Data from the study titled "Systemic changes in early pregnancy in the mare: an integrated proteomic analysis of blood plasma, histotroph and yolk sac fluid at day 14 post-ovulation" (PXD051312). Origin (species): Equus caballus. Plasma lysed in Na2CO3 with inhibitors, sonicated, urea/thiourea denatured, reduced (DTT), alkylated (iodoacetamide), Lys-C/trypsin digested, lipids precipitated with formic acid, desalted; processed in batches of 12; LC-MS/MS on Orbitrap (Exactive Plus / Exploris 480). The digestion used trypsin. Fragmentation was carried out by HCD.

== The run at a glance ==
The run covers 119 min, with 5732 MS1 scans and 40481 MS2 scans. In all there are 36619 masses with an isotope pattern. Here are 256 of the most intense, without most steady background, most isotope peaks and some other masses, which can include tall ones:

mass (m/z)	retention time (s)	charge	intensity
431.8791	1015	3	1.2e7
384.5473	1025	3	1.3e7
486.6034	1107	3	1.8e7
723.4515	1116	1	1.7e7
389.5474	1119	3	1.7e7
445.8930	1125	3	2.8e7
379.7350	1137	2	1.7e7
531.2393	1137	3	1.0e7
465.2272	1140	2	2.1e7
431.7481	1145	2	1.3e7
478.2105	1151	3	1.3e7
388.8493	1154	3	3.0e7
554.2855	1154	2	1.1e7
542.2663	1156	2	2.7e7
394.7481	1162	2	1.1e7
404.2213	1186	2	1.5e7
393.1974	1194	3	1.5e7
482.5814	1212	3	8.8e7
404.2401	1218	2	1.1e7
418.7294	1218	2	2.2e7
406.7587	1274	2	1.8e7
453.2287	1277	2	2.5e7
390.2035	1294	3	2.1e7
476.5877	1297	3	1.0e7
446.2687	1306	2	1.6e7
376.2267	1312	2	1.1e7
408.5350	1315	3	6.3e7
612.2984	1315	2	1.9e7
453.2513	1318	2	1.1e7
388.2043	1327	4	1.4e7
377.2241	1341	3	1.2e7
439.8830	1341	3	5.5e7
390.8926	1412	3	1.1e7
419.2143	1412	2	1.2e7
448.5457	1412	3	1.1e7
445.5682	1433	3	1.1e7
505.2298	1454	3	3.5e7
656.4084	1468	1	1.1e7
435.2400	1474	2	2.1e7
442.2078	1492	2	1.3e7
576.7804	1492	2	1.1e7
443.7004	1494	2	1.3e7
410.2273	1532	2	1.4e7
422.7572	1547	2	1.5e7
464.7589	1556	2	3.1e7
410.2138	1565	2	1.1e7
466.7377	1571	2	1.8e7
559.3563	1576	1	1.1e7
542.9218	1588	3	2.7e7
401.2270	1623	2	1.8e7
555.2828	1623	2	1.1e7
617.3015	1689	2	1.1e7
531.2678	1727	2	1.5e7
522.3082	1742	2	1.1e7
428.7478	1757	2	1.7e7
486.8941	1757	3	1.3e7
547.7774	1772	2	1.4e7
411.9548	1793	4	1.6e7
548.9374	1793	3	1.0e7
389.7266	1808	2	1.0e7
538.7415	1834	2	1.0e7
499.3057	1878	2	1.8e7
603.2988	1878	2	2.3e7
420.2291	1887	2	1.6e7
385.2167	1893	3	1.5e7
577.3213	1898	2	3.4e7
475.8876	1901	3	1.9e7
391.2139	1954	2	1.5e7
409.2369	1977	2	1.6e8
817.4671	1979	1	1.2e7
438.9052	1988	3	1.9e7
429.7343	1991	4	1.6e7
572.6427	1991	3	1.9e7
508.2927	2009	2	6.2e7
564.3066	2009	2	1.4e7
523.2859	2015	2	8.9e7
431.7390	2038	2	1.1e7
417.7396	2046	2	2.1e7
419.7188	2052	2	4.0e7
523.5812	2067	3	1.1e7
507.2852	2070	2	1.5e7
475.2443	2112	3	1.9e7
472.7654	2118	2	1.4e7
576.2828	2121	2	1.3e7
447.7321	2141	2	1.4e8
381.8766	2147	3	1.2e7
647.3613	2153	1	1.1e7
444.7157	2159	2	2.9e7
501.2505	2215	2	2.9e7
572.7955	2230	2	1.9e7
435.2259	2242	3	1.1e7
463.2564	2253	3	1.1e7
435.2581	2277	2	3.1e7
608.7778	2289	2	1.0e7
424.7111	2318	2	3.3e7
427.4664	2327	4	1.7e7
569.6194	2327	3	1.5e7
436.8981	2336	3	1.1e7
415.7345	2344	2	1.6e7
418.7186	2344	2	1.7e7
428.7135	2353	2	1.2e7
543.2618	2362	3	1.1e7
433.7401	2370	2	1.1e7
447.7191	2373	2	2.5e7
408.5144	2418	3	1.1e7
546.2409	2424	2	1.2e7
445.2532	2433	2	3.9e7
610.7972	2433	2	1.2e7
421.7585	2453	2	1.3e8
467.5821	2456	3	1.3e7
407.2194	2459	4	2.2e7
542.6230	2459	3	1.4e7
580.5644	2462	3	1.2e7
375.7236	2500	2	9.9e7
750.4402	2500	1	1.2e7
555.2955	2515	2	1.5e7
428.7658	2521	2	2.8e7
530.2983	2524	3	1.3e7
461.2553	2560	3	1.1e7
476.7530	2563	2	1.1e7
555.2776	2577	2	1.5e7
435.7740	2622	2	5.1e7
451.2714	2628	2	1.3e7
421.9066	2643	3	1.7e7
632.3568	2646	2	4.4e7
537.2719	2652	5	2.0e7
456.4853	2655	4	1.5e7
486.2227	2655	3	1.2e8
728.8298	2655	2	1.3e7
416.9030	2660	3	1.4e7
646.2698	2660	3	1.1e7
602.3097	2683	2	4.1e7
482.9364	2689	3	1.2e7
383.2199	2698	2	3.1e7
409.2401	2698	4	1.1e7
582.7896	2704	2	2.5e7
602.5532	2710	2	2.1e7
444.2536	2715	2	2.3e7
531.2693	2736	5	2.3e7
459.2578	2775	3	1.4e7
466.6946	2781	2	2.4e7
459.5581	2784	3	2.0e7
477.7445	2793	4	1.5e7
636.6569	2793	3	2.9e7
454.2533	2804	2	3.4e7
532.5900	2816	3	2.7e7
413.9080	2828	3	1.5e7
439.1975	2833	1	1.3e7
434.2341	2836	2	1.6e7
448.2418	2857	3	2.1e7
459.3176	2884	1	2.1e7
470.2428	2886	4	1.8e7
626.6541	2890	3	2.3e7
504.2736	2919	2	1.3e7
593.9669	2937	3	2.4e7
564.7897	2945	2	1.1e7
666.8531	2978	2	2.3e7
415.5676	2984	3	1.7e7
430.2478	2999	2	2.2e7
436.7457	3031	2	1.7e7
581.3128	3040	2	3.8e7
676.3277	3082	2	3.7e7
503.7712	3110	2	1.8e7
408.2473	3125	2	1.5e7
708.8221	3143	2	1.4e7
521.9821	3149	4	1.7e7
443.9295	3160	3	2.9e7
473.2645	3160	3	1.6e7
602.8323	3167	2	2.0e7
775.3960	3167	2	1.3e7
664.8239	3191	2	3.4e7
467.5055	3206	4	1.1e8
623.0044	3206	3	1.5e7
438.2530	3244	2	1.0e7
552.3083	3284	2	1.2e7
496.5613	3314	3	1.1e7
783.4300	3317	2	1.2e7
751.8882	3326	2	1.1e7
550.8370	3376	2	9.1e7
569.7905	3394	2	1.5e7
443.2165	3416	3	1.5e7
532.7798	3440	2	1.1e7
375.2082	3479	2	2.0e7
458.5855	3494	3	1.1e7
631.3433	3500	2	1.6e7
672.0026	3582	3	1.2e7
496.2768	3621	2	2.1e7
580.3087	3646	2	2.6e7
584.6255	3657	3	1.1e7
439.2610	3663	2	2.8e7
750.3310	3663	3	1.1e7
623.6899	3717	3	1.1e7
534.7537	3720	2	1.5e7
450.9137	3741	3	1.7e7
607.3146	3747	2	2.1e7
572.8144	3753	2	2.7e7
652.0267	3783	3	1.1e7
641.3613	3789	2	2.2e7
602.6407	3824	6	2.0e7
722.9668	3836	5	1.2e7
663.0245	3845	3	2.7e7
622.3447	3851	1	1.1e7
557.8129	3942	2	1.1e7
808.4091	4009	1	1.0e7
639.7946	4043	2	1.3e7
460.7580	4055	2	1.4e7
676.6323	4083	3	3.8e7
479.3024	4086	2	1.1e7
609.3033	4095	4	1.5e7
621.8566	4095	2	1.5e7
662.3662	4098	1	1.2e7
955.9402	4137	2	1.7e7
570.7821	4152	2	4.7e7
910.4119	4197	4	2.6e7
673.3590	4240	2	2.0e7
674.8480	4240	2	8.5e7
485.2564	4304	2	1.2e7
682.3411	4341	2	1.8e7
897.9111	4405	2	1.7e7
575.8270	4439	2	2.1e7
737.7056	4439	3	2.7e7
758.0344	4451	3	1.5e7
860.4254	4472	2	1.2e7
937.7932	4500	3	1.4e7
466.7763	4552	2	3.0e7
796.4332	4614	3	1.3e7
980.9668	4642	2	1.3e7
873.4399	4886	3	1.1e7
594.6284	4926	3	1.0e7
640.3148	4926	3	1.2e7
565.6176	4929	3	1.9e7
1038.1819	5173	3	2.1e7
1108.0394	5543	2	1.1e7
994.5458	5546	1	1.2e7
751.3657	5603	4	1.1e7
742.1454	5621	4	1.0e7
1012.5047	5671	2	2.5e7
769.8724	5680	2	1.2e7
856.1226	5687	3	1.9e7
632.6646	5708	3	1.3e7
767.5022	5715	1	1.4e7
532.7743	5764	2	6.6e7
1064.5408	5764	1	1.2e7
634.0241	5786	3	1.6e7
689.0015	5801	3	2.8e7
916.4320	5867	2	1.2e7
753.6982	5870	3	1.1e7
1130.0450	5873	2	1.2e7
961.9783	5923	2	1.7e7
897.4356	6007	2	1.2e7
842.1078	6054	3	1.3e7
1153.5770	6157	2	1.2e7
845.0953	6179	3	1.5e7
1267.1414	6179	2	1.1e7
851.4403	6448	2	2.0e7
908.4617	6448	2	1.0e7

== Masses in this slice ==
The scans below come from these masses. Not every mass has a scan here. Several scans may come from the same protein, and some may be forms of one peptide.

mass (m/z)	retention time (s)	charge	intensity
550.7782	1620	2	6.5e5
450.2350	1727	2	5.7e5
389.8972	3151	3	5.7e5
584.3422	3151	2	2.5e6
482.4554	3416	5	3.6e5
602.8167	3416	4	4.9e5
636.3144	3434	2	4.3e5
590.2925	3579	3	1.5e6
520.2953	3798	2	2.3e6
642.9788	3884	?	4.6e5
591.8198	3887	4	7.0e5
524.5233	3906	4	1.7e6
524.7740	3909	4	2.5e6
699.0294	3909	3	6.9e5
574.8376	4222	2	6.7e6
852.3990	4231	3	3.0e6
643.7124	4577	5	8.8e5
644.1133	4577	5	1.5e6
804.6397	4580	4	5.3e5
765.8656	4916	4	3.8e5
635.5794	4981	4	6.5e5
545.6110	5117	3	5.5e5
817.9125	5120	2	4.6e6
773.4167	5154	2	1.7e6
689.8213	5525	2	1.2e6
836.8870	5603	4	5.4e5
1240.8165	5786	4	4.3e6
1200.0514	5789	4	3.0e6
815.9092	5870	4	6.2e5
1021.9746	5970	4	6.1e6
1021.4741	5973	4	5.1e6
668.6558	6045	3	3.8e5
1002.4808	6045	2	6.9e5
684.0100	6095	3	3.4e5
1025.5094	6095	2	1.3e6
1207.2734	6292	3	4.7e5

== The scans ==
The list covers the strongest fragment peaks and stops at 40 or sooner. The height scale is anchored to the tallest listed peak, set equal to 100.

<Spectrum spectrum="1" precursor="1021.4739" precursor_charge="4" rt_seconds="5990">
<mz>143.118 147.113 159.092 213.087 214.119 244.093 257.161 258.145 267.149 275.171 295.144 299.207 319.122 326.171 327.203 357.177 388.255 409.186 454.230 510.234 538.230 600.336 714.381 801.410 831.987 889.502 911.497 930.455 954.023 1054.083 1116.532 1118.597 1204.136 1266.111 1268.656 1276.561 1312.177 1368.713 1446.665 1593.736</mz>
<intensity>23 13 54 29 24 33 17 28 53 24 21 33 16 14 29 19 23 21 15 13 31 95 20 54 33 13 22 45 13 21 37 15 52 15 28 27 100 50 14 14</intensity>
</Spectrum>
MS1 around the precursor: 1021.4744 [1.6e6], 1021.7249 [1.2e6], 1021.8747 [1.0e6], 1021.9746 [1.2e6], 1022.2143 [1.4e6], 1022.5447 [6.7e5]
Call: FFNEISTVFPDHFIHLGGDEVEFQC(+57.02)WESNPDIQK isolated at M+1 90%
Source protein: Beta-hexosaminidase (HEXB, F6VE62)
Marked peaks:
  147.113 y1
  275.171 y2
  388.255 y3
  600.336 y5
  714.381 y6
  801.410 y7
  930.455 y8
  1116.532 y9
  1276.561 y10
  295.144 b2
  409.186 b3
  538.230 b4
  257.161 y2-H2O
  258.145 y2-NH3
  267.149 a2
  510.234 a4
  213.087 internal PD
  244.093 internal NE
  326.171 internal PDI
  357.177 internal NEI
  454.230 internal PDIQ
  159.092 imm W

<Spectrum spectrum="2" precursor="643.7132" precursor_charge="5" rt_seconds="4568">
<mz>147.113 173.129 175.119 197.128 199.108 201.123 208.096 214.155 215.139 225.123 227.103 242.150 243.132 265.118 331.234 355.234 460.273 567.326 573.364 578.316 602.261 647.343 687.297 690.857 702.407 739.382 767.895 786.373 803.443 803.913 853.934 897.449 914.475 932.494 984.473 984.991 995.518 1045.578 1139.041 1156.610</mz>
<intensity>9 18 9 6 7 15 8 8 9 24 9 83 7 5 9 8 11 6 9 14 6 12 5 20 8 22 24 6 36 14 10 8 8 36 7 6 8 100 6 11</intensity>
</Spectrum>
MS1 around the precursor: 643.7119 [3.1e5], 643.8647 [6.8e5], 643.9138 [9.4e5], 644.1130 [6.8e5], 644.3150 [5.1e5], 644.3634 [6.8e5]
Call: LSPENFHIGHDSSSTAGPSC(+57.02)TILQEAFRR 90%
Source protein: Beta-hexosaminidase (HEXB, F6VE62)
Marked peaks:
  175.119 y1
  567.326 y9^2+
  647.343 y10^2+
  690.857 y11^2+
  739.382 y12^2+
  767.895 y13^2+
  853.934 y15^2+
  897.449 y16^2+
  984.473 y18^2+
  1139.041 y21^2+
  201.123 b2
  173.129 a2
Probable second peptide in the scan: LQLETEIEALK/2 at m/z 643.86, with y1 147.113, b2 242.150, y3 331.234, b3 355.234, y5 573.364, y6 702.407, y8 932.494, y9 1045.578

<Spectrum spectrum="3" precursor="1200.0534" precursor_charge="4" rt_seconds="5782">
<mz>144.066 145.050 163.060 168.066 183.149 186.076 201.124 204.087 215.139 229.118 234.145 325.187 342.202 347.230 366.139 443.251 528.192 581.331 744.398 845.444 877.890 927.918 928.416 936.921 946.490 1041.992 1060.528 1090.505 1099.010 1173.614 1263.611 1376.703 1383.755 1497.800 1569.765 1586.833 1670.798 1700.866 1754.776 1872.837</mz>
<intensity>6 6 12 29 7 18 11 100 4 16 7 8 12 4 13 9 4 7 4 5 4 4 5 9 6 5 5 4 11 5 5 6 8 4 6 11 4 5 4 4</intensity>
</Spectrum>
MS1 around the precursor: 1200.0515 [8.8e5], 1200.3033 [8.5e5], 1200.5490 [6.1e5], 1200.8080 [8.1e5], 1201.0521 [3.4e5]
Call: unidentified

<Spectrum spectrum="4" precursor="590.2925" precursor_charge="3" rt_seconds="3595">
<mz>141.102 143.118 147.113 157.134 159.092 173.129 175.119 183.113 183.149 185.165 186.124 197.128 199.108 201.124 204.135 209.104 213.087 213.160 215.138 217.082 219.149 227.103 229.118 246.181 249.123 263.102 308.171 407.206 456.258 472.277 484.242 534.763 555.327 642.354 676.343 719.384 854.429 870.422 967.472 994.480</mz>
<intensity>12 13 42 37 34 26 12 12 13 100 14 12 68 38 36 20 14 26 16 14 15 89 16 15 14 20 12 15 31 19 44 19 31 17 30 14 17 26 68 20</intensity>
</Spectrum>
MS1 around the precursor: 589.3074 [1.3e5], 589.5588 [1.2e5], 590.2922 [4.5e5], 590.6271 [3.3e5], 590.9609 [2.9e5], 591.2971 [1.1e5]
Call: VIPEFDTPGHAQSWGK 99%
Source protein: Beta-hexosaminidase (HEXB, F6VE62)
Marked peaks:
  147.113 y1
  204.135 y2
  676.343 y6
  407.206 y7^2+
  870.422 y8
  967.472 y9
  484.242 y9^2+
  534.763 y10^2+
  213.160 b2
  186.124 y2-H2O
  185.165 a2
  199.108 internal TP
  209.104 internal HA
  217.082 internal DT
  227.103 internal PE
  263.102 internal FD
  159.092 imm W

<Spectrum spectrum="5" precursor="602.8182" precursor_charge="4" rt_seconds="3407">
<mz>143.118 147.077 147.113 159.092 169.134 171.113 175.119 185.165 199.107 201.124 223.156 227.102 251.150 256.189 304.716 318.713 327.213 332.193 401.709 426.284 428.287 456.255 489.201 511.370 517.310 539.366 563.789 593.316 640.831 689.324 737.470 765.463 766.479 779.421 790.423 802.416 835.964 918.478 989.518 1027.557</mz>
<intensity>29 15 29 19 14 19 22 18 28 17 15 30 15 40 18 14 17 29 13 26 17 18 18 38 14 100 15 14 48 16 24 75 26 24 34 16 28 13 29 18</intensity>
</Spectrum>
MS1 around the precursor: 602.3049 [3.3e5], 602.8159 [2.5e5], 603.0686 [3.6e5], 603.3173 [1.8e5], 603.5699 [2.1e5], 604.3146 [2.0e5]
Call: GIRVIPEFDTPGHAQSWGKGQK 99%
Source protein: Beta-hexosaminidase (HEXB, F6VE62)
Marked peaks:
  147.113 y1
  332.193 y3
  517.310 y5
  790.423 y7
  918.478 y8
  989.518 y9
  563.789 y10^2+
  640.831 y12^2+
  171.113 b2
  327.213 b3
  426.284 b4
  539.366 b5
  318.713 b6^2+
  765.463 b7
  1027.557 b9
  143.118 a2
  511.370 a5
  737.470 a7
  199.107 internal TP
  227.102 internal PE
  489.201 internal PEFD
  159.092 imm W

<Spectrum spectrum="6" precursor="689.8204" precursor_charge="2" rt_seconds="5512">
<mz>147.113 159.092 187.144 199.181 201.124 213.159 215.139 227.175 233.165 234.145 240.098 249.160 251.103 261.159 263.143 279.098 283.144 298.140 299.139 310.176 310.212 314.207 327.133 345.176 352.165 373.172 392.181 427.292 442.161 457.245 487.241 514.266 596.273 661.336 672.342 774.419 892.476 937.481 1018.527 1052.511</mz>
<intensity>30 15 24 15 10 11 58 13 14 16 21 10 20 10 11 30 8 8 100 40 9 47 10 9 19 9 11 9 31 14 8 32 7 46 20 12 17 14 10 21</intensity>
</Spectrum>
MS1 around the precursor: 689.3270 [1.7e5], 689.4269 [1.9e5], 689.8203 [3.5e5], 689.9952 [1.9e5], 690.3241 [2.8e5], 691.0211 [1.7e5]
Call: YYDYIFGFYK 99%
Source protein: Beta-hexosaminidase (HEXB, F6VE62)
Marked peaks:
  147.113 y1
  310.176 y2
  457.245 y3
  514.266 y4
  661.336 y5
  774.419 y6
  937.481 y7
  1052.511 y8
  327.133 b2
  442.161 b3
  299.139 a2
  233.165 internal IF-CO
  251.103 internal YD-CO
  261.159 internal IF
  279.098 internal YD
  352.165 internal FGF
  392.181 internal DYI

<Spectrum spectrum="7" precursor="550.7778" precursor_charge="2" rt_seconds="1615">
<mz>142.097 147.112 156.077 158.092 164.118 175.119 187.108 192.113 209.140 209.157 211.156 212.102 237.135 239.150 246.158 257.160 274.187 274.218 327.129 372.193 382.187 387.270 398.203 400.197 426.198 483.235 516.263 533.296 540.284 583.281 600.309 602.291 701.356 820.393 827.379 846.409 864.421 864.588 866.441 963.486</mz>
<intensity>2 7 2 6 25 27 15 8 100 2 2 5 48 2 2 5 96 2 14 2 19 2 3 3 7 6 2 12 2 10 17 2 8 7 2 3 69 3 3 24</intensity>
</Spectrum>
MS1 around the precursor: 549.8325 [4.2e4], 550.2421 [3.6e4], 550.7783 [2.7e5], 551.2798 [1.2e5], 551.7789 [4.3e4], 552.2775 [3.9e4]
Call: HVYTPNDVR 99%
Source protein: Beta-hexosaminidase (HEXB, F6VE62)
Marked peaks:
  175.119 y1
  274.187 y2
  600.309 y5
  701.356 y6
  864.421 y7
  963.486 y8
  237.135 b2
  400.197 b3
  158.092 y1-NH3
  257.160 y2-NH3
  583.281 y5-NH3
  846.409 y7-H2O
  382.187 b3-H2O
  483.235 b4-H2O
  209.140 a2
  212.102 internal PN
  327.129 internal PND
  426.198 internal PNDV

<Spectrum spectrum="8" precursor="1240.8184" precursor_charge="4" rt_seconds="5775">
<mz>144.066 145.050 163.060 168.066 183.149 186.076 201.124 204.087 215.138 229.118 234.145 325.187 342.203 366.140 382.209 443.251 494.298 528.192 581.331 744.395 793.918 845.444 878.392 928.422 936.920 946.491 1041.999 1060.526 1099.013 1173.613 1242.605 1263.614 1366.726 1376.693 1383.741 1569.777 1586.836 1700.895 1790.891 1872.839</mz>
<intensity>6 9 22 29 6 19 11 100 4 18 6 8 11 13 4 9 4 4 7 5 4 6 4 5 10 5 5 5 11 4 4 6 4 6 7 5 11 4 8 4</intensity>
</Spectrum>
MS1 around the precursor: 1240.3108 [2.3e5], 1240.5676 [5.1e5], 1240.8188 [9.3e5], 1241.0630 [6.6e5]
Call: not identified

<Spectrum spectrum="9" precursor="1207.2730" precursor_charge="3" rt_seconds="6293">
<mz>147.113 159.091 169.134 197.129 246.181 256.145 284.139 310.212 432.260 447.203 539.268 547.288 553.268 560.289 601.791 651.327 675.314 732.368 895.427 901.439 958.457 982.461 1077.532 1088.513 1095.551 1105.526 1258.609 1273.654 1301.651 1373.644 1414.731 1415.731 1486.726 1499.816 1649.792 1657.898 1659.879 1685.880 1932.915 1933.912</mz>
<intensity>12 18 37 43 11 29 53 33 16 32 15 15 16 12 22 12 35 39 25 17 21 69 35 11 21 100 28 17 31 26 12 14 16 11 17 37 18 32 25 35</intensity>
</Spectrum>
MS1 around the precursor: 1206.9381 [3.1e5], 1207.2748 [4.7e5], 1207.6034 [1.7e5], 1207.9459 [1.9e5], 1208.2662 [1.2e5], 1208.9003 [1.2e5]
Call: EQSRVTAEGFPVLLSAPWYLDYISYGQDWVK isolated at M+2 99%
Source protein: Beta-hexosaminidase (HEXB, F6VE62)
Marked peaks:
  147.113 y1
  246.181 y2
  432.260 y3
  547.288 y4
  732.368 y6
  895.427 y7
  982.461 y8
  1095.551 y9
  1258.609 y10
  1373.644 y11
  1486.726 y12
  1649.792 y13
  1932.915 y15
  901.439 b8
  958.457 b9
  1105.526 b10
  553.268 b10^2+
  601.791 b11^2+
  1301.651 b12
  651.327 b12^2+
  1414.731 b13
  1685.880 b16
  1077.532 y9-H2O
  539.268 y9-H2O^2+
  1273.654 a12
  1657.898 a16
  169.134 internal PV-CO
  197.129 internal PV
  256.145 internal PW-CO
  284.139 internal PW
  310.212 internal PVL
  447.203 internal PWY
  560.289 internal PWYL
  675.314 internal PWYLD
  159.091 imm W
  1415.731 b13 isotope
  1933.912 y15 isotope

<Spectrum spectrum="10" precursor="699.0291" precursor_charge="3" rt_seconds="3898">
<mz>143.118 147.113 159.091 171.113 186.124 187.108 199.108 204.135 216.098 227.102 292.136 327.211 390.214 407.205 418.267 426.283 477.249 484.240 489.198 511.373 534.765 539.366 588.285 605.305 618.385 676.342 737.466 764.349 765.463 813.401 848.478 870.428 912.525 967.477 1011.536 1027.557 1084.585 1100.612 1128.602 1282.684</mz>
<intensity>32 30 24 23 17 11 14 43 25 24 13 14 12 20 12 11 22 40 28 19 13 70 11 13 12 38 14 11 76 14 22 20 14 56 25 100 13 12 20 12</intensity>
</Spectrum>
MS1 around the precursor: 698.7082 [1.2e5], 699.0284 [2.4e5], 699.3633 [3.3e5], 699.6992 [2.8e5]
Relative to scan 5, this peptide measures about 313.18 Da lighter. Shared peaks include scan 5's b2, b3, b4, b5, b7, b9 and y1. Moved by the same mass, divided by the ion's charge: that scan's y5 to 204.135 (y2 here), y7 to 477.249 (y4 here), y8 to 605.305 (y5 here), y9 to 676.342 (y6 here), y10^2+ to 407.205 (y7^2+ here).
Call: GIRVIPEFDTPGHAQSWGK 99%
Source protein: Beta-hexosaminidase (HEXB, F6VE62)
Marked peaks:
  147.113 y1
  204.135 y2
  390.214 y3
  477.249 y4
  605.305 y5
  676.342 y6
  813.401 y7
  407.205 y7^2+
  870.428 y8
  967.477 y9
  484.240 y9^2+
  534.765 y10^2+
  171.113 b2
  327.211 b3
  426.283 b4
  539.366 b5
  765.463 b7
  912.525 b8
  1027.557 b9
  1128.602 b10
  1282.684 b12
  186.124 y2-H2O
  187.108 y2-NH3
  143.118 a2
  511.373 a5
  737.466 a7
  1100.612 a10
  199.108 internal TP
  216.098 internal QS
  227.102 internal PE
  489.198 internal PEFD
  159.091 imm W

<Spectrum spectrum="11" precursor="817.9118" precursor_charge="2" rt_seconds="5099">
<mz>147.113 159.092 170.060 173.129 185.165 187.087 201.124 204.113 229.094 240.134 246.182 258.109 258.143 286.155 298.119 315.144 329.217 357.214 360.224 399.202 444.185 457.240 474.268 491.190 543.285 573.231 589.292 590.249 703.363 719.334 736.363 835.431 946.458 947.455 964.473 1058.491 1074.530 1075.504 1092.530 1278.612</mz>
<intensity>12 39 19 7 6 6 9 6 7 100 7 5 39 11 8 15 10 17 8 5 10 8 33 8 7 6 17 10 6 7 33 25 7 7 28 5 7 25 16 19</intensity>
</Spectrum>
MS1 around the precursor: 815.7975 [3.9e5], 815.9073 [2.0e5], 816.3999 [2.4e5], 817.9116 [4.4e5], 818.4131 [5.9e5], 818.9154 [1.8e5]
Call: GSIVWQEVFDNNVK 99%
Source protein: Beta-hexosaminidase (HEXB, F6VE62)
Marked peaks:
  147.113 y1
  246.182 y2
  360.224 y3
  474.268 y4
  589.292 y5
  736.363 y6
  835.431 y7
  964.473 y8
  1092.530 y9
  1278.612 y10
  258.143 b3
  357.214 b4
  457.240 y4-NH3
  719.334 y6-NH3
  946.458 y8-H2O
  947.455 y8-NH3
  1074.530 y9-H2O
  1075.504 y9-NH3
  240.134 b3-H2O
  329.217 a4
  173.129 internal SI-CO
  201.124 internal SI
  229.094 internal NN
  258.109 internal QE
  286.155 internal VW
  315.144 internal WQ
  444.185 internal WQE
  491.190 internal FDNN
  159.092 imm W

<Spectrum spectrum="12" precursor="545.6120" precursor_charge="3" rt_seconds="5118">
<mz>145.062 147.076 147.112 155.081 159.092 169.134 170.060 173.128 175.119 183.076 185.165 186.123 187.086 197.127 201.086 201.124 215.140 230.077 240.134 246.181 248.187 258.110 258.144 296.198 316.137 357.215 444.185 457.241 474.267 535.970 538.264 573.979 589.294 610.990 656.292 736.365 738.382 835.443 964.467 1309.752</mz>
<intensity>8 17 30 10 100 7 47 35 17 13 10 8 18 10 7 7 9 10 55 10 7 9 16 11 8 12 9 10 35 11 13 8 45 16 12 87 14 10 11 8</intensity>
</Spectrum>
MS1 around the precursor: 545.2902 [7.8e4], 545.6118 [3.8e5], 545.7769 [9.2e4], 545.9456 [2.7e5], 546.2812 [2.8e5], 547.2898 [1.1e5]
The same neutral mass as scan 11, in a different charge state and at about the same time. Recurring here: scan 11's b4, y1, y2, y4, y5, y6, y7 and y8.
Call: GSIVWQEVFDNNVK 99%
Source protein: Beta-hexosaminidase (HEXB, F6VE62)
Marked peaks:
  147.112 y1
  246.181 y2
  474.267 y4
  589.294 y5
  736.365 y6
  835.443 y7
  964.467 y8
  145.062 b2
  258.144 b3
  357.215 b4
  457.241 y4-NH3
  538.264 y9-NH3^2+
  240.134 b3-H2O
  173.128 internal SI-CO
  201.124 internal SI
  230.077 internal DN
  258.110 internal QE
  444.185 internal WQE
  159.092 imm W

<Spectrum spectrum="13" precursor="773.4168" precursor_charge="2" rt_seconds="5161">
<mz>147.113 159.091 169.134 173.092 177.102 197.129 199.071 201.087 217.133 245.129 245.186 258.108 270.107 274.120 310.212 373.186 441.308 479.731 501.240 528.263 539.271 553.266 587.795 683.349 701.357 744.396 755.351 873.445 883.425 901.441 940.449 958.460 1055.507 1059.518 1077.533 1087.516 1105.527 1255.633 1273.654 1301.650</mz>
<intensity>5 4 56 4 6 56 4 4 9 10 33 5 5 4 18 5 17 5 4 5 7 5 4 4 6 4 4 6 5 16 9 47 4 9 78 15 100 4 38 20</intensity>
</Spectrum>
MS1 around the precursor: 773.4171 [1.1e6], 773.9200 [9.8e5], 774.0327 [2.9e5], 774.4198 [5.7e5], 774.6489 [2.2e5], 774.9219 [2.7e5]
Call: EQSRVTAEGFPVLL 99%
Source protein: Beta-hexosaminidase (HEXB, F6VE62)
Marked peaks:
  245.186 y2
  441.308 y4
  258.108 b2
  501.240 b4
  701.357 b6
  901.441 b8
  958.460 b9
  479.731 b9^2+
  1105.527 b10
  553.266 b10^2+
  1301.650 b12
  683.349 b6-H2O
  883.425 b8-H2O
  940.449 b9-H2O
  1087.516 b10-H2O
  873.445 a8
  1077.533 a10
  1273.654 a12
  169.134 internal PV-CO
  173.092 internal TA
  197.129 internal PV
  201.087 internal AE
  217.133 internal FP-CO
  245.129 internal FP
  310.212 internal PVL

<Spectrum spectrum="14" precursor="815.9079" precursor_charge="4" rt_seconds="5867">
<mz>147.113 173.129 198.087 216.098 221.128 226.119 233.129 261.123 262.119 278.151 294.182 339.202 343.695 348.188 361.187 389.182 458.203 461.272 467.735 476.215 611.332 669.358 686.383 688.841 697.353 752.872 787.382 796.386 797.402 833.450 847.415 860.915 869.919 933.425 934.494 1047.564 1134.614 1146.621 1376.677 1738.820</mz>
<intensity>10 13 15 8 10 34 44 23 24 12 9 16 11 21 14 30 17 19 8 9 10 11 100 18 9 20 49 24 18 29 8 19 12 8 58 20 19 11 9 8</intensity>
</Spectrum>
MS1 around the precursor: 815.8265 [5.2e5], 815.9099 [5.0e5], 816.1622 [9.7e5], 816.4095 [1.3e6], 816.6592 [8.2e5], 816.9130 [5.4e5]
Call: FNVLHWHIVDDQSFPYQSITFPQLSNK 99%
Source protein: Beta-hexosaminidase (HEXB, F6VE62)
Marked peaks:
  147.113 y1
  348.188 y3
  461.272 y4
  686.383 y6
  343.695 y6^2+
  833.450 y7
  934.494 y8
  1134.614 y10
  262.119 b2
  361.187 b3
  611.332 b5
  467.735 b7^2+
  1146.621 b9
  1376.677 b11
  688.841 b11^2+
  752.872 b12^2+
  796.386 b13^2+
  1738.820 b14
  869.919 b14^2+
  669.358 y6-NH3
  787.382 b13-H2O^2+
  860.915 b14-H2O^2+
  198.087 internal QS-H2O
  216.098 internal QS
  226.119 internal PQ
  233.129 internal PY-CO
  261.123 internal PY
  339.202 internal PQL
  389.182 internal PYQ
  476.215 internal PYQS

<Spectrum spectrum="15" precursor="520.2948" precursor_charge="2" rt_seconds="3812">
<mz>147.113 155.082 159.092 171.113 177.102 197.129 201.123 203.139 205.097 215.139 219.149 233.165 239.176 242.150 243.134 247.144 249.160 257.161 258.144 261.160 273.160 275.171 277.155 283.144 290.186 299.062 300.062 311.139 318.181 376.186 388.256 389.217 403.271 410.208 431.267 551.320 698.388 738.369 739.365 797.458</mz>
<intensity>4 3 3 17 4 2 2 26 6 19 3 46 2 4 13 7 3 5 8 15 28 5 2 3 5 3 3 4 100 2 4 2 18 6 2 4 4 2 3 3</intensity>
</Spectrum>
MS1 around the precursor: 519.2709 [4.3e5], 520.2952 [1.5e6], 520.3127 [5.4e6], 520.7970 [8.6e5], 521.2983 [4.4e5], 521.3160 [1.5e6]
Call: LEVFYIQK 99%
Source protein: Beta-hexosaminidase (HEXB, F6VE62)
Marked peaks:
  147.113 y1
  275.171 y2
  388.256 y3
  551.320 y4
  698.388 y5
  797.458 y6
  243.134 b2
  257.161 y2-H2O
  258.144 y2-NH3
  215.139 a2

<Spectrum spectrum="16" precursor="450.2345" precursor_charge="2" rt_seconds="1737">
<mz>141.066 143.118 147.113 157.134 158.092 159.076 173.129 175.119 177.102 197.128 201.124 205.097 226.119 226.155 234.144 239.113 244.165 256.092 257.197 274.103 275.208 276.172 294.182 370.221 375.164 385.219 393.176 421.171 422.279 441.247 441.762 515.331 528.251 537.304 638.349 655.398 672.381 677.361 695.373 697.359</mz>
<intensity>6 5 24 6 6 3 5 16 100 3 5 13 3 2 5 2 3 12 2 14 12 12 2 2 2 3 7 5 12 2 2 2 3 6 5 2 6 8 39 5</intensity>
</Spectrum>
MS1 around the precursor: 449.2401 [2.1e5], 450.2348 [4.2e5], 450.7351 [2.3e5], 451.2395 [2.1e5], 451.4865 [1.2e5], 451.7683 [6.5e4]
Call: GFGTDFKK 99%
Source protein: Beta-hexosaminidase (HEXB, F6VE62)
Marked peaks:
  147.113 y1
  275.208 y2
  422.279 y3
  537.304 y4
  638.349 y5
  695.373 y6
  205.097 b2
  257.197 y2-H2O
  677.361 y6-H2O
  177.102 a2
  141.066 internal GT-H2O
  159.076 internal GT
  256.092 internal GTD-H2O
  274.103 internal GTD
  276.172 internal FK
  421.171 internal FGTD

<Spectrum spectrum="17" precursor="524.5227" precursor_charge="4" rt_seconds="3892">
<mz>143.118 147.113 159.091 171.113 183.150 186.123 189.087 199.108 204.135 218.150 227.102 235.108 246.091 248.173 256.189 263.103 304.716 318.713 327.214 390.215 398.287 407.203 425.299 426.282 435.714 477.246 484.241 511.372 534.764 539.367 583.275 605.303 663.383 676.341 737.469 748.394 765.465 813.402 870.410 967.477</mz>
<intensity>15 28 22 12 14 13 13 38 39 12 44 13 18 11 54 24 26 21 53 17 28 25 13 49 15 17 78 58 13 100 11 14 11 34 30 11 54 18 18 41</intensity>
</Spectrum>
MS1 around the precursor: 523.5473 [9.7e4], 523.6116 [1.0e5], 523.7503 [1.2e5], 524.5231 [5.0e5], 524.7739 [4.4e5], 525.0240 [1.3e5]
The same neutral mass as scan 10, at another charge and at about the same time. Shared peaks include scan 10's y4, y5, y6, y7, y7^2+, y9, y9^2+ and y10^2+.
Call: GIRVIPEFDTPGHAQSWGK 99%
Source protein: Beta-hexosaminidase (HEXB, F6VE62)
Marked peaks:
  147.113 y1
  204.135 y2
  390.215 y3
  477.246 y4
  605.303 y5
  676.341 y6
  813.402 y7
  407.203 y7^2+
  435.714 y8^2+
  967.477 y9
  484.241 y9^2+
  534.764 y10^2+
  171.113 b2
  327.214 b3
  426.282 b4
  539.367 b5
  318.713 b6^2+
  765.465 b7
  186.123 y2-H2O
  583.275 y11-H2O^2+
  143.118 a2
  398.287 a4
  511.372 a5
  737.469 a7
  199.108 internal TP
  227.102 internal PE
  235.108 internal FD-CO
  263.103 internal FD
  159.091 imm W

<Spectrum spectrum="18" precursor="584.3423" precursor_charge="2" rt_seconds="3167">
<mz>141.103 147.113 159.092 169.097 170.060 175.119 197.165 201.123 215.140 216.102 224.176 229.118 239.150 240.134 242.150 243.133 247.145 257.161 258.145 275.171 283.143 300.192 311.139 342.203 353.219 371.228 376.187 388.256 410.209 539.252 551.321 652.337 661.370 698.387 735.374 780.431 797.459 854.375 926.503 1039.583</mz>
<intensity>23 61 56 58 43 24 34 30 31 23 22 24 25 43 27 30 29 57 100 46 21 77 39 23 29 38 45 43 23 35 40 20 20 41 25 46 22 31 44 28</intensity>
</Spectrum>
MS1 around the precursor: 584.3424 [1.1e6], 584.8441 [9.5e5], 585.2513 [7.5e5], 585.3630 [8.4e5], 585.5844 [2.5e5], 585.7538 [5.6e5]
Against scan 15, the neutral mass is about 128.10 Da heavier. Shared peaks include scan 15's y1, y2, y3, y4, y5 and y6. Shifted by that mass: scan 15's b2 to 371.228 (b3 here).
Call: KLEVFYIQK 99%
Source protein: Beta-hexosaminidase (HEXB, F6VE62)
Marked peaks:
  147.113 y1
  275.171 y2
  388.256 y3
  551.321 y4
  698.387 y5
  797.459 y6
  926.503 y7
  1039.583 y8
  371.228 b3
  780.431 b6
  257.161 y2-H2O
  258.145 y2-NH3
  224.176 b2-H2O
  353.219 b3-H2O
  342.203 internal LEV
  376.187 internal EVF
  410.209 internal VFY
  539.252 internal EVFY

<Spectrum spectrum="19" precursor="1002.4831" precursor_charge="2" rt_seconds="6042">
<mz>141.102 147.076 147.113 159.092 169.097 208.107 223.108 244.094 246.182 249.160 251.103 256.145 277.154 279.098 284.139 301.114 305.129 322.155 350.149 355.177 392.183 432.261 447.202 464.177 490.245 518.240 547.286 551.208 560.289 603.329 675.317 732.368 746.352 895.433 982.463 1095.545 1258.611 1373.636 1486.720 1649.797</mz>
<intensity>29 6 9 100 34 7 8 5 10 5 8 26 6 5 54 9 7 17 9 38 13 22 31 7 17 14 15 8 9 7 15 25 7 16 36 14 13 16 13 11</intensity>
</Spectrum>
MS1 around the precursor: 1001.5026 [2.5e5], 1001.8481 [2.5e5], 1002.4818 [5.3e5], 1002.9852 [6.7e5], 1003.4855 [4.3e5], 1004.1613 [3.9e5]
Call: APWYLDYISYGQDWVK 99%
Source protein: Beta-hexosaminidase (HEXB, F6VE62)
Marked peaks:
  147.113 y1
  246.182 y2
  432.261 y3
  547.286 y4
  732.368 y6
  895.433 y7
  982.463 y8
  1095.545 y9
  1258.611 y10
  1373.636 y11
  1486.720 y12
  1649.797 y13
  169.097 b2
  355.177 b3
  518.240 b4
  746.352 b6
  141.102 a2
  490.245 a4
  223.108 internal SY-CO
  244.094 internal QD
  249.160 internal YL-CO
  251.103 internal SY
  256.145 internal PW-CO
  277.154 internal YL
  279.098 internal DY
  284.139 internal PW
  301.114 internal GQD
  322.155 internal WY-CO
  350.149 internal WY
  392.183 internal YLD
  447.202 internal PWY
  464.177 internal YGQD
  560.289 internal PWYL
  675.317 internal PWYLD
  159.092 imm W

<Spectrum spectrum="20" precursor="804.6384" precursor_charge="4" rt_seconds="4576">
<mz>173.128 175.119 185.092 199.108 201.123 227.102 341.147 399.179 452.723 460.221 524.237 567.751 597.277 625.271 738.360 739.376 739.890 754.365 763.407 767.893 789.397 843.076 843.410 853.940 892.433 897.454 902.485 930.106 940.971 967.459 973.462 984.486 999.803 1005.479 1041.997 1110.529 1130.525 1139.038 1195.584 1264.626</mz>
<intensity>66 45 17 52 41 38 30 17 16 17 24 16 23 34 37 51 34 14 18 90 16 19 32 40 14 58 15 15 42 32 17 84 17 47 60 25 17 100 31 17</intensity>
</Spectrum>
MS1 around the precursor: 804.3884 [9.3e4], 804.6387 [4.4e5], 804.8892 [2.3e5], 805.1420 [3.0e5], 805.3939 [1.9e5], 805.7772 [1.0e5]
Call: LSPENFHIGHDSSSTAGPSC(+57.02)TILQEAFRR isolated at M+1 95%
Source protein: Beta-hexosaminidase (HEXB, F6VE62)
Marked peaks:
  175.119 y1
  739.376 y12^2+
  767.893 y13^2+
  853.940 y15^2+
  897.454 y16^2+
  940.971 y17^2+
  984.486 y18^2+
  1041.997 y19^2+
  1110.529 y20^2+
  1139.038 y21^2+
  1195.584 y22^2+
  843.076 y23^3+
  930.106 y25^3+
  1005.479 y27^3+
  754.365 y27^4+
  201.123 b2
  789.397 y6-NH3
  902.485 y7-NH3
  1130.525 y21-NH3^2+
  524.237 b5-NH3
  173.128 a2
  185.092 internal SP
  199.108 internal PE-CO
  227.102 internal PE
  341.147 internal PEN
  399.179 internal NFH
  625.271 internal PENFH
  738.360 internal PENFHI
  843.410 y23^3+ isotope

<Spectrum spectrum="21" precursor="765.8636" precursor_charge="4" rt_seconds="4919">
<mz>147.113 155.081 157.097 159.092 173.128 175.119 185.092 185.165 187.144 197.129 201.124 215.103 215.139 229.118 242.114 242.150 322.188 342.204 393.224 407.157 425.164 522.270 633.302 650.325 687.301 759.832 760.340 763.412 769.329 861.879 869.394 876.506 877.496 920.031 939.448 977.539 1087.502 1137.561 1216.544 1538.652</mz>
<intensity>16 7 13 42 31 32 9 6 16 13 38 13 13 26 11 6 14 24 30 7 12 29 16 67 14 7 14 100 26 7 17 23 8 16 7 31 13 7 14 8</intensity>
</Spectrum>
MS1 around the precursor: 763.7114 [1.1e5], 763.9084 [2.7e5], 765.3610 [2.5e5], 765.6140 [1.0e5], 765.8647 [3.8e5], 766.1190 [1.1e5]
Call: LSPENFHIGHDSSSTAGPSC(+57.02)TILQEAFR isolated at M+2 90%
Source protein: Beta-hexosaminidase (HEXB, F6VE62)
Marked peaks:
  175.119 y1
  322.188 y2
  393.224 y3
  522.270 y4
  650.325 y5
  763.412 y6
  876.506 y7
  977.539 y8
  1137.561 y9
  201.124 b2
  869.394 b17^2+
  633.302 y5-NH3
  173.128 a2
  155.081 internal GP
  157.097 internal SP-CO
  185.092 internal SP
  187.144 internal TI-CO
  197.129 internal TI-H2O
  215.139 internal TI
  242.114 internal GPS
  242.150 internal LQ

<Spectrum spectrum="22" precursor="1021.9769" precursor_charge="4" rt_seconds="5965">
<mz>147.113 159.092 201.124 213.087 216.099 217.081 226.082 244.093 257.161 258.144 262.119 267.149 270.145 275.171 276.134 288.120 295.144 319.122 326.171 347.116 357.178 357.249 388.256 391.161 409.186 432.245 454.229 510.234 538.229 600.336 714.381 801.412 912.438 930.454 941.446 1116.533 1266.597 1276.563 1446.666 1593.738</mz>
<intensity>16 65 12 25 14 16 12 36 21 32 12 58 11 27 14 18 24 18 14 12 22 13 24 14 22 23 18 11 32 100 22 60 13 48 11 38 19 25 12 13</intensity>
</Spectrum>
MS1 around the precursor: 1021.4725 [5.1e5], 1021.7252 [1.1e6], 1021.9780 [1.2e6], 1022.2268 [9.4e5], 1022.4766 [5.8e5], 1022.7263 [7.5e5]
Call: FFNEISTVFPDHFIHLGGDEVEFQC(+57.02)WESNPDIQK isolated at M+3 90%
Source protein: Beta-hexosaminidase (HEXB, F6VE62)
Marked peaks:
  147.113 y1
  275.171 y2
  388.256 y3
  600.336 y5
  714.381 y6
  801.412 y7
  930.454 y8
  1116.533 y9
  1276.563 y10
  295.144 b2
  409.186 b3
  538.229 b4
  257.161 y2-H2O
  258.144 y2-NH3
  912.438 y8-H2O
  267.149 a2
  510.234 a4
  201.124 internal IS
  213.087 internal PD
  216.099 internal NE-CO
  217.081 internal ES
  226.082 internal NE-H2O
  244.093 internal NE
  262.119 internal FN
  276.134 internal FQ
  319.122 internal C(+57.02)W-CO
  326.171 internal PDI
  347.116 internal C(+57.02)W
  357.178 internal NEI
  391.161 internal FNE
  454.229 internal PDIQ
  159.092 imm W

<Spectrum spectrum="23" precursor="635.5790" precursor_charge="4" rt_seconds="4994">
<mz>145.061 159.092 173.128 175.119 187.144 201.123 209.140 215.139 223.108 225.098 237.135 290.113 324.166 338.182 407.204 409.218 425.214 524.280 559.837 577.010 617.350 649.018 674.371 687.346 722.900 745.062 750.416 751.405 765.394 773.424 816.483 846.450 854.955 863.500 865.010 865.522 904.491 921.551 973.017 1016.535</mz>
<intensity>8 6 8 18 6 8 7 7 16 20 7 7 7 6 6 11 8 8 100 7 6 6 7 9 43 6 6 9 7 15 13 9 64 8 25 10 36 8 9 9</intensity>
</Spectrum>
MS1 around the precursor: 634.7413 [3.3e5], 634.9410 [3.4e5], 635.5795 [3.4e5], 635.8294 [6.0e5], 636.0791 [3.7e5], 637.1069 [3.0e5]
Call: GSYSLSHVYTPNDVRIVIEYAR 99%
Source protein: Beta-hexosaminidase (HEXB, F6VE62)
Marked peaks:
  175.119 y1
  409.218 y3
  750.416 y6
  863.500 y7
  559.837 y9^2+
  617.350 y10^2+
  674.371 y11^2+
  722.900 y12^2+
  773.424 y13^2+
  854.955 y14^2+
  904.491 y15^2+
  973.017 y16^2+
  649.018 y16^3+
  1016.535 y17^2+
  145.061 b2
  765.394 b20^3+
  290.113 b3-H2O
  173.128 internal SL-CO
  201.123 internal SL
  209.140 internal HV-CO
  225.098 internal SH
  237.135 internal HV
  324.166 internal SHV
  338.182 internal LSH
  425.214 internal SLSH

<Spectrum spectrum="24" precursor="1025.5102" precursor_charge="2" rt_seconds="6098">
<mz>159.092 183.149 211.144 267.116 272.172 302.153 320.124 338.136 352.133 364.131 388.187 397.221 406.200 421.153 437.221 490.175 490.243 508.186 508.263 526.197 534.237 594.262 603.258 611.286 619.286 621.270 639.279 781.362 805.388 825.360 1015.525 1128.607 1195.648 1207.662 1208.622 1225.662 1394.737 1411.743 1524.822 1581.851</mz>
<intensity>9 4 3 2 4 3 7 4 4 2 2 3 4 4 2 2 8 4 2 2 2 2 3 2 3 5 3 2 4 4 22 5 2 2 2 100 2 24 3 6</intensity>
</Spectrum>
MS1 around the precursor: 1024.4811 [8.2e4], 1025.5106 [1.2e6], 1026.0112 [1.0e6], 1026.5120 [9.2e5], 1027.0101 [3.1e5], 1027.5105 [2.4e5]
Call: SSYMGLWPLPLSVEMSPR 99%
Source protein: Beta-hexosaminidase (HEXB, F6VE62)
Marked peaks:
  272.172 y2
  490.243 y4
  619.286 y5
  805.388 y7
  1015.525 y9
  508.263 y9^2+
  1128.607 y10
  1225.662 y11
  1411.743 y12
  1524.822 y13
  1581.851 y14
  338.136 b3
  526.197 b5
  639.279 b6
  825.360 b7
  1207.662 y11-H2O
  1208.622 y11-NH3
  320.124 b3-H2O
  508.186 b5-H2O
  621.270 b6-H2O
  611.286 a6
  183.149 internal PL-CO
  211.144 internal PL
  302.153 internal MGL
  352.133 internal YMG
  397.221 internal LWP
  159.092 imm W

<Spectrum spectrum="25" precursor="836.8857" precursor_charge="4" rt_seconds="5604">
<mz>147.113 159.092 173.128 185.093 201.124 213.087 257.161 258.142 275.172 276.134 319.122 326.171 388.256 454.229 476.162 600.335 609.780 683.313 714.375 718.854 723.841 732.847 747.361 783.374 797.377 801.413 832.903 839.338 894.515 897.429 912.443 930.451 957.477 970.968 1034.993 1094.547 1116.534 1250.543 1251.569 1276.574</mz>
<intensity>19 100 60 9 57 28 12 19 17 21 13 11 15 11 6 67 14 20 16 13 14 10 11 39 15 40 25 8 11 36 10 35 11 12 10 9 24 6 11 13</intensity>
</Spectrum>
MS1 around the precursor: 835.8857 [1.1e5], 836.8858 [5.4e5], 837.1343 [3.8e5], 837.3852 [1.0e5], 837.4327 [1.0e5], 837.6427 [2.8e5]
Call: TVFPDHFIHLGGDEVEFQC(+57.02)WESNPDIQK 99%
Source protein: Beta-hexosaminidase (HEXB, F6VE62)
Marked peaks:
  147.113 y1
  275.172 y2
  388.256 y3
  600.335 y5
  714.375 y6
  801.413 y7
  930.451 y8
  1116.534 y9
  1276.574 y10
  201.124 b2
  957.477 b8
  1094.547 b9
  718.854 b13^2+
  783.374 b14^2+
  832.903 b15^2+
  897.429 b16^2+
  970.968 b17^2+
  1034.993 b18^2+
  257.161 y2-H2O
  258.142 y2-NH3
  912.443 y8-H2O
  173.128 a2
  185.093 internal PD-CO
  213.087 internal PD
  276.134 internal FQ
  326.171 internal PDI
  454.229 internal PDIQ
  476.162 internal C(+57.02)WE
  747.361 internal PDHFIH
  159.092 imm W

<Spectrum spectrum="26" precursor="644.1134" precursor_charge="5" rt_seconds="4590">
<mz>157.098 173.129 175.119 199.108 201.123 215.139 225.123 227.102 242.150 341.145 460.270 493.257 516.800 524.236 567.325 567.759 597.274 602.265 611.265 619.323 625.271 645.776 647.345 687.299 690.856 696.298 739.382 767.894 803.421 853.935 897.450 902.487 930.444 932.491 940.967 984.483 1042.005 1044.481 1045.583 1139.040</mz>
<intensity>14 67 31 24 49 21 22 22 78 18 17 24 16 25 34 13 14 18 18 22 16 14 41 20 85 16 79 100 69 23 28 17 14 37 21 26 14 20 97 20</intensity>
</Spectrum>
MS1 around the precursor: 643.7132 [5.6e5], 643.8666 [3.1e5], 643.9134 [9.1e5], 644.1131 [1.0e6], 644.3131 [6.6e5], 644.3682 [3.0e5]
Call: LSPENFHIGHDSSSTAGPSC(+57.02)TILQEAFRR isolated at M+2 98%
Source protein: Beta-hexosaminidase (HEXB, F6VE62)
Marked peaks:
  175.119 y1
  516.800 y8^2+
  567.325 y9^2+
  647.345 y10^2+
  690.856 y11^2+
  739.382 y12^2+
  493.257 y12^3+
  767.894 y13^2+
  853.935 y15^2+
  897.450 y16^2+
  940.967 y17^2+
  984.483 y18^2+
  1042.005 y19^2+
  1139.040 y21^2+
  201.123 b2
  902.487 y7-NH3
  524.236 b5-NH3
  173.129 a2
  199.108 internal PE-CO
  215.139 internal TI
  227.102 internal PE
  242.150 internal LQ
  341.145 internal PEN
  625.271 internal PENFH

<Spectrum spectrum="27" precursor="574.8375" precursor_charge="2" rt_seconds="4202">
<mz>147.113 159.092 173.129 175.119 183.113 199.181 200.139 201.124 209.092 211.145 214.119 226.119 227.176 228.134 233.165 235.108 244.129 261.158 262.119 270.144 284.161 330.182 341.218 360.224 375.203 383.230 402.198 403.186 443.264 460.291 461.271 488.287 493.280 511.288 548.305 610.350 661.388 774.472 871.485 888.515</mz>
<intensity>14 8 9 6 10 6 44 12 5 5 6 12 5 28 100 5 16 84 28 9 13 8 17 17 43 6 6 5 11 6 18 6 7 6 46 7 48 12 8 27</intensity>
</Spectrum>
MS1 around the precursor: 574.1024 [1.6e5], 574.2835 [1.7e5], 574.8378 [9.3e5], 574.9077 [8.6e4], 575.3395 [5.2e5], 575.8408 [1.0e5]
Call: LFNIISTVNK 99%
Source protein: Beta-hexosaminidase (HEXB, F6VE62)
Marked peaks:
  147.113 y1
  360.224 y3
  461.271 y4
  548.305 y5
  661.388 y6
  774.472 y7
  261.158 b2
  375.203 b3
  488.287 b4
  888.515 b8
  244.129 y2-NH3
  443.264 y4-H2O
  871.485 b8-NH3
  233.165 a2
  460.291 a4
  173.129 internal IS-CO
  183.113 internal IS-H2O
  199.181 internal II-CO
  200.139 internal NI-CO
  201.124 internal IS
  214.119 internal VN
  227.176 internal II
  228.134 internal NI
  262.119 internal FN
  341.218 internal NII
  402.198 internal STVN

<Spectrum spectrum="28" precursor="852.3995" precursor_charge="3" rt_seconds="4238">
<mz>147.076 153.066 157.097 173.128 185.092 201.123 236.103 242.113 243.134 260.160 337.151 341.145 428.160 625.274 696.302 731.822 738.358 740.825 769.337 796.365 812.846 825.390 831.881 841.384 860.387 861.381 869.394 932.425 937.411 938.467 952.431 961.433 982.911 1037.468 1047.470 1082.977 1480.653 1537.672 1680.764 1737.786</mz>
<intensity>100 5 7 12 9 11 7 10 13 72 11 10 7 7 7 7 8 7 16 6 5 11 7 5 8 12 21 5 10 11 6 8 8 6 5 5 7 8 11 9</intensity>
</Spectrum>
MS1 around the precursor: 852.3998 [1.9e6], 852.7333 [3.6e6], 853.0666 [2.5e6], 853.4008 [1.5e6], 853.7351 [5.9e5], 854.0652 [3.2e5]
Call: LSPENFHIGHDSSSTAGPSC(+57.02)TILQ 90%
Source protein: Beta-hexosaminidase (HEXB, F6VE62)
Marked peaks:
  147.076 y1
  260.160 y2
  201.123 b2
  825.390 b7
  938.467 b8
  1680.764 b16
  1737.786 b17
  869.394 b17^2+
  961.433 b19^2+
  243.134 y2-NH3
  796.365 b15-H2O^2+
  831.881 b16-H2O^2+
  860.387 b17-H2O^2+
  952.431 b19-H2O^2+
  1082.977 b21-H2O^2+
  173.128 a2
  157.097 internal SP-CO
  185.092 internal SP
  242.113 internal GPS
  341.145 internal PEN
  625.274 internal PENFH
  738.358 internal PENFHI

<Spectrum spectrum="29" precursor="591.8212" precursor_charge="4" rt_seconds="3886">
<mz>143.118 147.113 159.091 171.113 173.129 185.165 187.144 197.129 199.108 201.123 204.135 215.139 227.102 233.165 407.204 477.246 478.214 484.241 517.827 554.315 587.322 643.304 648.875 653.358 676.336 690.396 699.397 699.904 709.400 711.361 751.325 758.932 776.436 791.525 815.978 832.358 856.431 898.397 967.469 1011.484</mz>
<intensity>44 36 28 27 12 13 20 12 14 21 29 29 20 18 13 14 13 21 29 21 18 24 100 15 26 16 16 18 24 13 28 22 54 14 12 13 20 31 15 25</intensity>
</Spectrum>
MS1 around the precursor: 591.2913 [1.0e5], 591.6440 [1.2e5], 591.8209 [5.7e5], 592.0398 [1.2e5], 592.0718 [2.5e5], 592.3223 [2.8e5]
Relative to scan 10, this peptide measures about 269.19 Da heavier. Recurring here: scan 10's y1, y2, y4, y6, y7^2+, y9 and y9^2+.
Call: LRGIRVIPEFDTPGHAQSWGK 90%
Source protein: Beta-hexosaminidase (HEXB, F6VE62)
Marked peaks:
  147.113 y1
  204.135 y2
  477.246 y4
  676.336 y6
  407.204 y7^2+
  967.469 y9
  484.241 y9^2+
  517.827 b9^2+
  648.875 b11^2+
  699.397 b12^2+
  776.436 b14^2+
  587.322 b16^3+
  791.525 b7-NH3
  690.396 b12-H2O^2+
  143.118 internal GI-CO
  171.113 internal GI
  199.108 internal TP
  227.102 internal PE
  159.091 imm W
  699.904 b12^2+ isotope

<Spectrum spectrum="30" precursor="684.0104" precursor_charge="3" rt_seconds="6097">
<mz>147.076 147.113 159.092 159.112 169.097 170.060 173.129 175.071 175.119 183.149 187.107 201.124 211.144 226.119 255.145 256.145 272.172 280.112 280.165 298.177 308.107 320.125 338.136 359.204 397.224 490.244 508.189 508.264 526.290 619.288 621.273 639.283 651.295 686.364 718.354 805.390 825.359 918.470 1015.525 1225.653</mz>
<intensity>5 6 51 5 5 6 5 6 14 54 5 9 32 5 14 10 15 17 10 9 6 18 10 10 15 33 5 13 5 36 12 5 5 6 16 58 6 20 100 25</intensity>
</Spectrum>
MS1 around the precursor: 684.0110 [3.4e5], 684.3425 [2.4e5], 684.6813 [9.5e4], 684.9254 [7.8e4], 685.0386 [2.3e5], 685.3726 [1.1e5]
The same neutral mass as scan 24, at another charge and at about the same time. Recurring here: scan 24's b7, y2, y4, y5, y7, y9, y9^2+ and y11.
Call: SSYMGLWPLPLSVEMSPR 99%
Source protein: Beta-hexosaminidase (HEXB, F6VE62)
Marked peaks:
  175.119 y1
  272.172 y2
  359.204 y3
  490.244 y4
  619.288 y5
  718.354 y6
  805.390 y7
  918.470 y8
  1015.525 y9
  508.264 y9^2+
  1225.653 y11
  175.071 b2
  338.136 b3
  639.283 b6
  825.359 b7
  255.145 y2-NH3
  320.125 b3-H2O
  508.189 b5-H2O
  621.273 b6-H2O
  147.076 a2
  159.112 internal SV-CO
  169.097 internal SV-H2O
  173.129 internal LS-CO
  183.149 internal PL-CO
  187.107 internal SV
  201.124 internal LS
  211.144 internal PL
  280.165 internal PLS-H2O
  298.177 internal PLS
  397.224 internal LWP
  526.290 internal PLSVE
  159.092 imm W

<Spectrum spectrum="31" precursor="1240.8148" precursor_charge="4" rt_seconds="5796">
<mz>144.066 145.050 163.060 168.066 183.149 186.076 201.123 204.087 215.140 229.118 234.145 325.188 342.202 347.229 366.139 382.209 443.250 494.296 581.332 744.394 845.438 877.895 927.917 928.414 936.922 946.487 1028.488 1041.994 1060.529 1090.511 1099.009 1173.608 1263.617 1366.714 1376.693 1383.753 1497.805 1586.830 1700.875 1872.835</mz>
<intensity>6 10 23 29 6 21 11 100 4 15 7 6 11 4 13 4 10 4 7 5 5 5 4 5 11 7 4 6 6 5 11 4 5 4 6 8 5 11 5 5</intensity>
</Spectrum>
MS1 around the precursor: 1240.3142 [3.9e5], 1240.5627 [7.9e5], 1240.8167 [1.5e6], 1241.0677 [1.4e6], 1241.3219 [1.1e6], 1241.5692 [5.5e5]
Call: none found

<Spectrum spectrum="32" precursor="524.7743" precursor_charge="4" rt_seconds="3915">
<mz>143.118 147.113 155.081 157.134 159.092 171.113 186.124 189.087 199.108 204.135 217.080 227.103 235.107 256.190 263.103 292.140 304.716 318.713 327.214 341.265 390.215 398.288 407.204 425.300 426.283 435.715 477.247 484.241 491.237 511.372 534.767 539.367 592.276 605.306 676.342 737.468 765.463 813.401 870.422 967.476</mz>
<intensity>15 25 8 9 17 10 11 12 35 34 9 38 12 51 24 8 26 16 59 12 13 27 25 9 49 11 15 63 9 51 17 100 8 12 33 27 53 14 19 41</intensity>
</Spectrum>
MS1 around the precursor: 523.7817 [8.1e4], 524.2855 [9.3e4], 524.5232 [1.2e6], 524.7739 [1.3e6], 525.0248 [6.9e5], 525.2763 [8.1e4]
Call: GIRVIPEFDTPGHAQSWGK isolated at M+1 99%
Source protein: Beta-hexosaminidase (HEXB, F6VE62)
Marked peaks:
  147.113 y1
  204.135 y2
  390.215 y3
  477.247 y4
  605.306 y5
  676.342 y6
  813.401 y7
  407.204 y7^2+
  870.422 y8
  435.715 y8^2+
  967.476 y9
  484.241 y9^2+
  534.767 y10^2+
  592.276 y11^2+
  171.113 b2
  327.214 b3
  426.283 b4
  539.367 b5
  318.713 b6^2+
  765.463 b7
  186.124 y2-H2O
  143.118 a2
  398.288 a4
  511.372 a5
  737.468 a7
  155.081 internal PG
  189.087 internal DT-CO
  199.108 internal TP
  217.080 internal DT
  227.103 internal PE
  235.107 internal FD-CO
  263.103 internal FD
  292.140 internal PGH
  491.237 internal PGHAQ
  159.092 imm W

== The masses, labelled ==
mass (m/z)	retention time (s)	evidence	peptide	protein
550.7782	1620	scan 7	HVYTPNDVR	HEXB
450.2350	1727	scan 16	GFGTDFKK	HEXB
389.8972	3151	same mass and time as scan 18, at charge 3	KLEVFYIQK	HEXB
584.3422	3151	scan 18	KLEVFYIQK	HEXB
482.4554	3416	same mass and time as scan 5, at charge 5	GIRVIPEFDTPGHAQSWGKGQK	HEXB
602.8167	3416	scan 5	GIRVIPEFDTPGHAQSWGKGQK	HEXB
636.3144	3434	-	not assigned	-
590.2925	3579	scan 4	VIPEFDTPGHAQSWGK	HEXB
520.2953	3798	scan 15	LEVFYIQK	HEXB
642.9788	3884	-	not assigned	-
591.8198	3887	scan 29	LRGIRVIPEFDTPGHAQSWGK	HEXB
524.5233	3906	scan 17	GIRVIPEFDTPGHAQSWGK	HEXB
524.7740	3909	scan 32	GIRVIPEFDTPGHAQSWGK isolated at M+1	HEXB
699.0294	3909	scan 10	GIRVIPEFDTPGHAQSWGK	HEXB
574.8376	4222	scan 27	LFNIISTVNK	HEXB
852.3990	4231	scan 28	LSPENFHIGHDSSSTAGPSC(+57.02)TILQ	HEXB
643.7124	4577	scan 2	LSPENFHIGHDSSSTAGPSC(+57.02)TILQEAFRR	HEXB
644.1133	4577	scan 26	LSPENFHIGHDSSSTAGPSC(+57.02)TILQEAFRR isolated at M+2	HEXB
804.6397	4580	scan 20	LSPENFHIGHDSSSTAGPSC(+57.02)TILQEAFRR isolated at M+1	HEXB
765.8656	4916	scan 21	LSPENFHIGHDSSSTAGPSC(+57.02)TILQEAFR isolated at M+2	HEXB
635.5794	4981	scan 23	GSYSLSHVYTPNDVRIVIEYAR	HEXB
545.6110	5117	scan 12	GSIVWQEVFDNNVK	HEXB
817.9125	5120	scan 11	GSIVWQEVFDNNVK	HEXB
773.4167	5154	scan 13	EQSRVTAEGFPVLL	HEXB
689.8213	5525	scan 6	YYDYIFGFYK	HEXB
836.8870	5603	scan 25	TVFPDHFIHLGGDEVEFQC(+57.02)WESNPDIQK	HEXB
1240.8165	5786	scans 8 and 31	not assigned	-
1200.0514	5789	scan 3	not assigned	-
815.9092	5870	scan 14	FNVLHWHIVDDQSFPYQSITFPQLSNK	HEXB
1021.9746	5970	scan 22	FFNEISTVFPDHFIHLGGDEVEFQC(+57.02)WESNPDIQK isolated at M+3	HEXB
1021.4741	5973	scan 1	FFNEISTVFPDHFIHLGGDEVEFQC(+57.02)WESNPDIQK isolated at M+1	HEXB
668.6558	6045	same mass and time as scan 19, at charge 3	APWYLDYISYGQDWVK	HEXB
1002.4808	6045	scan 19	APWYLDYISYGQDWVK	HEXB
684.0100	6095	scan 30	SSYMGLWPLPLSVEMSPR	HEXB
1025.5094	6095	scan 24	SSYMGLWPLPLSVEMSPR	HEXB
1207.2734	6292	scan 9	EQSRVTAEGFPVLLSAPWYLDYISYGQDWVK isolated at M+2	HEXB

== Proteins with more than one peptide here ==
- Scans 1, 2, 4, 5, 6, 7, 9, 10, 11, 12, 13, 14, 15, 16, 17, 18, 19, 20, 21, 22, 23, 24, 25, 26, 27, 28, 29, 30 and 32: 22 peptides of Beta-hexosaminidase (HEXB, F6VE62). These scans cover residues 28-45, 49-87, 212-284, 317-350, 356-395 and 413-443 of its 538 residues.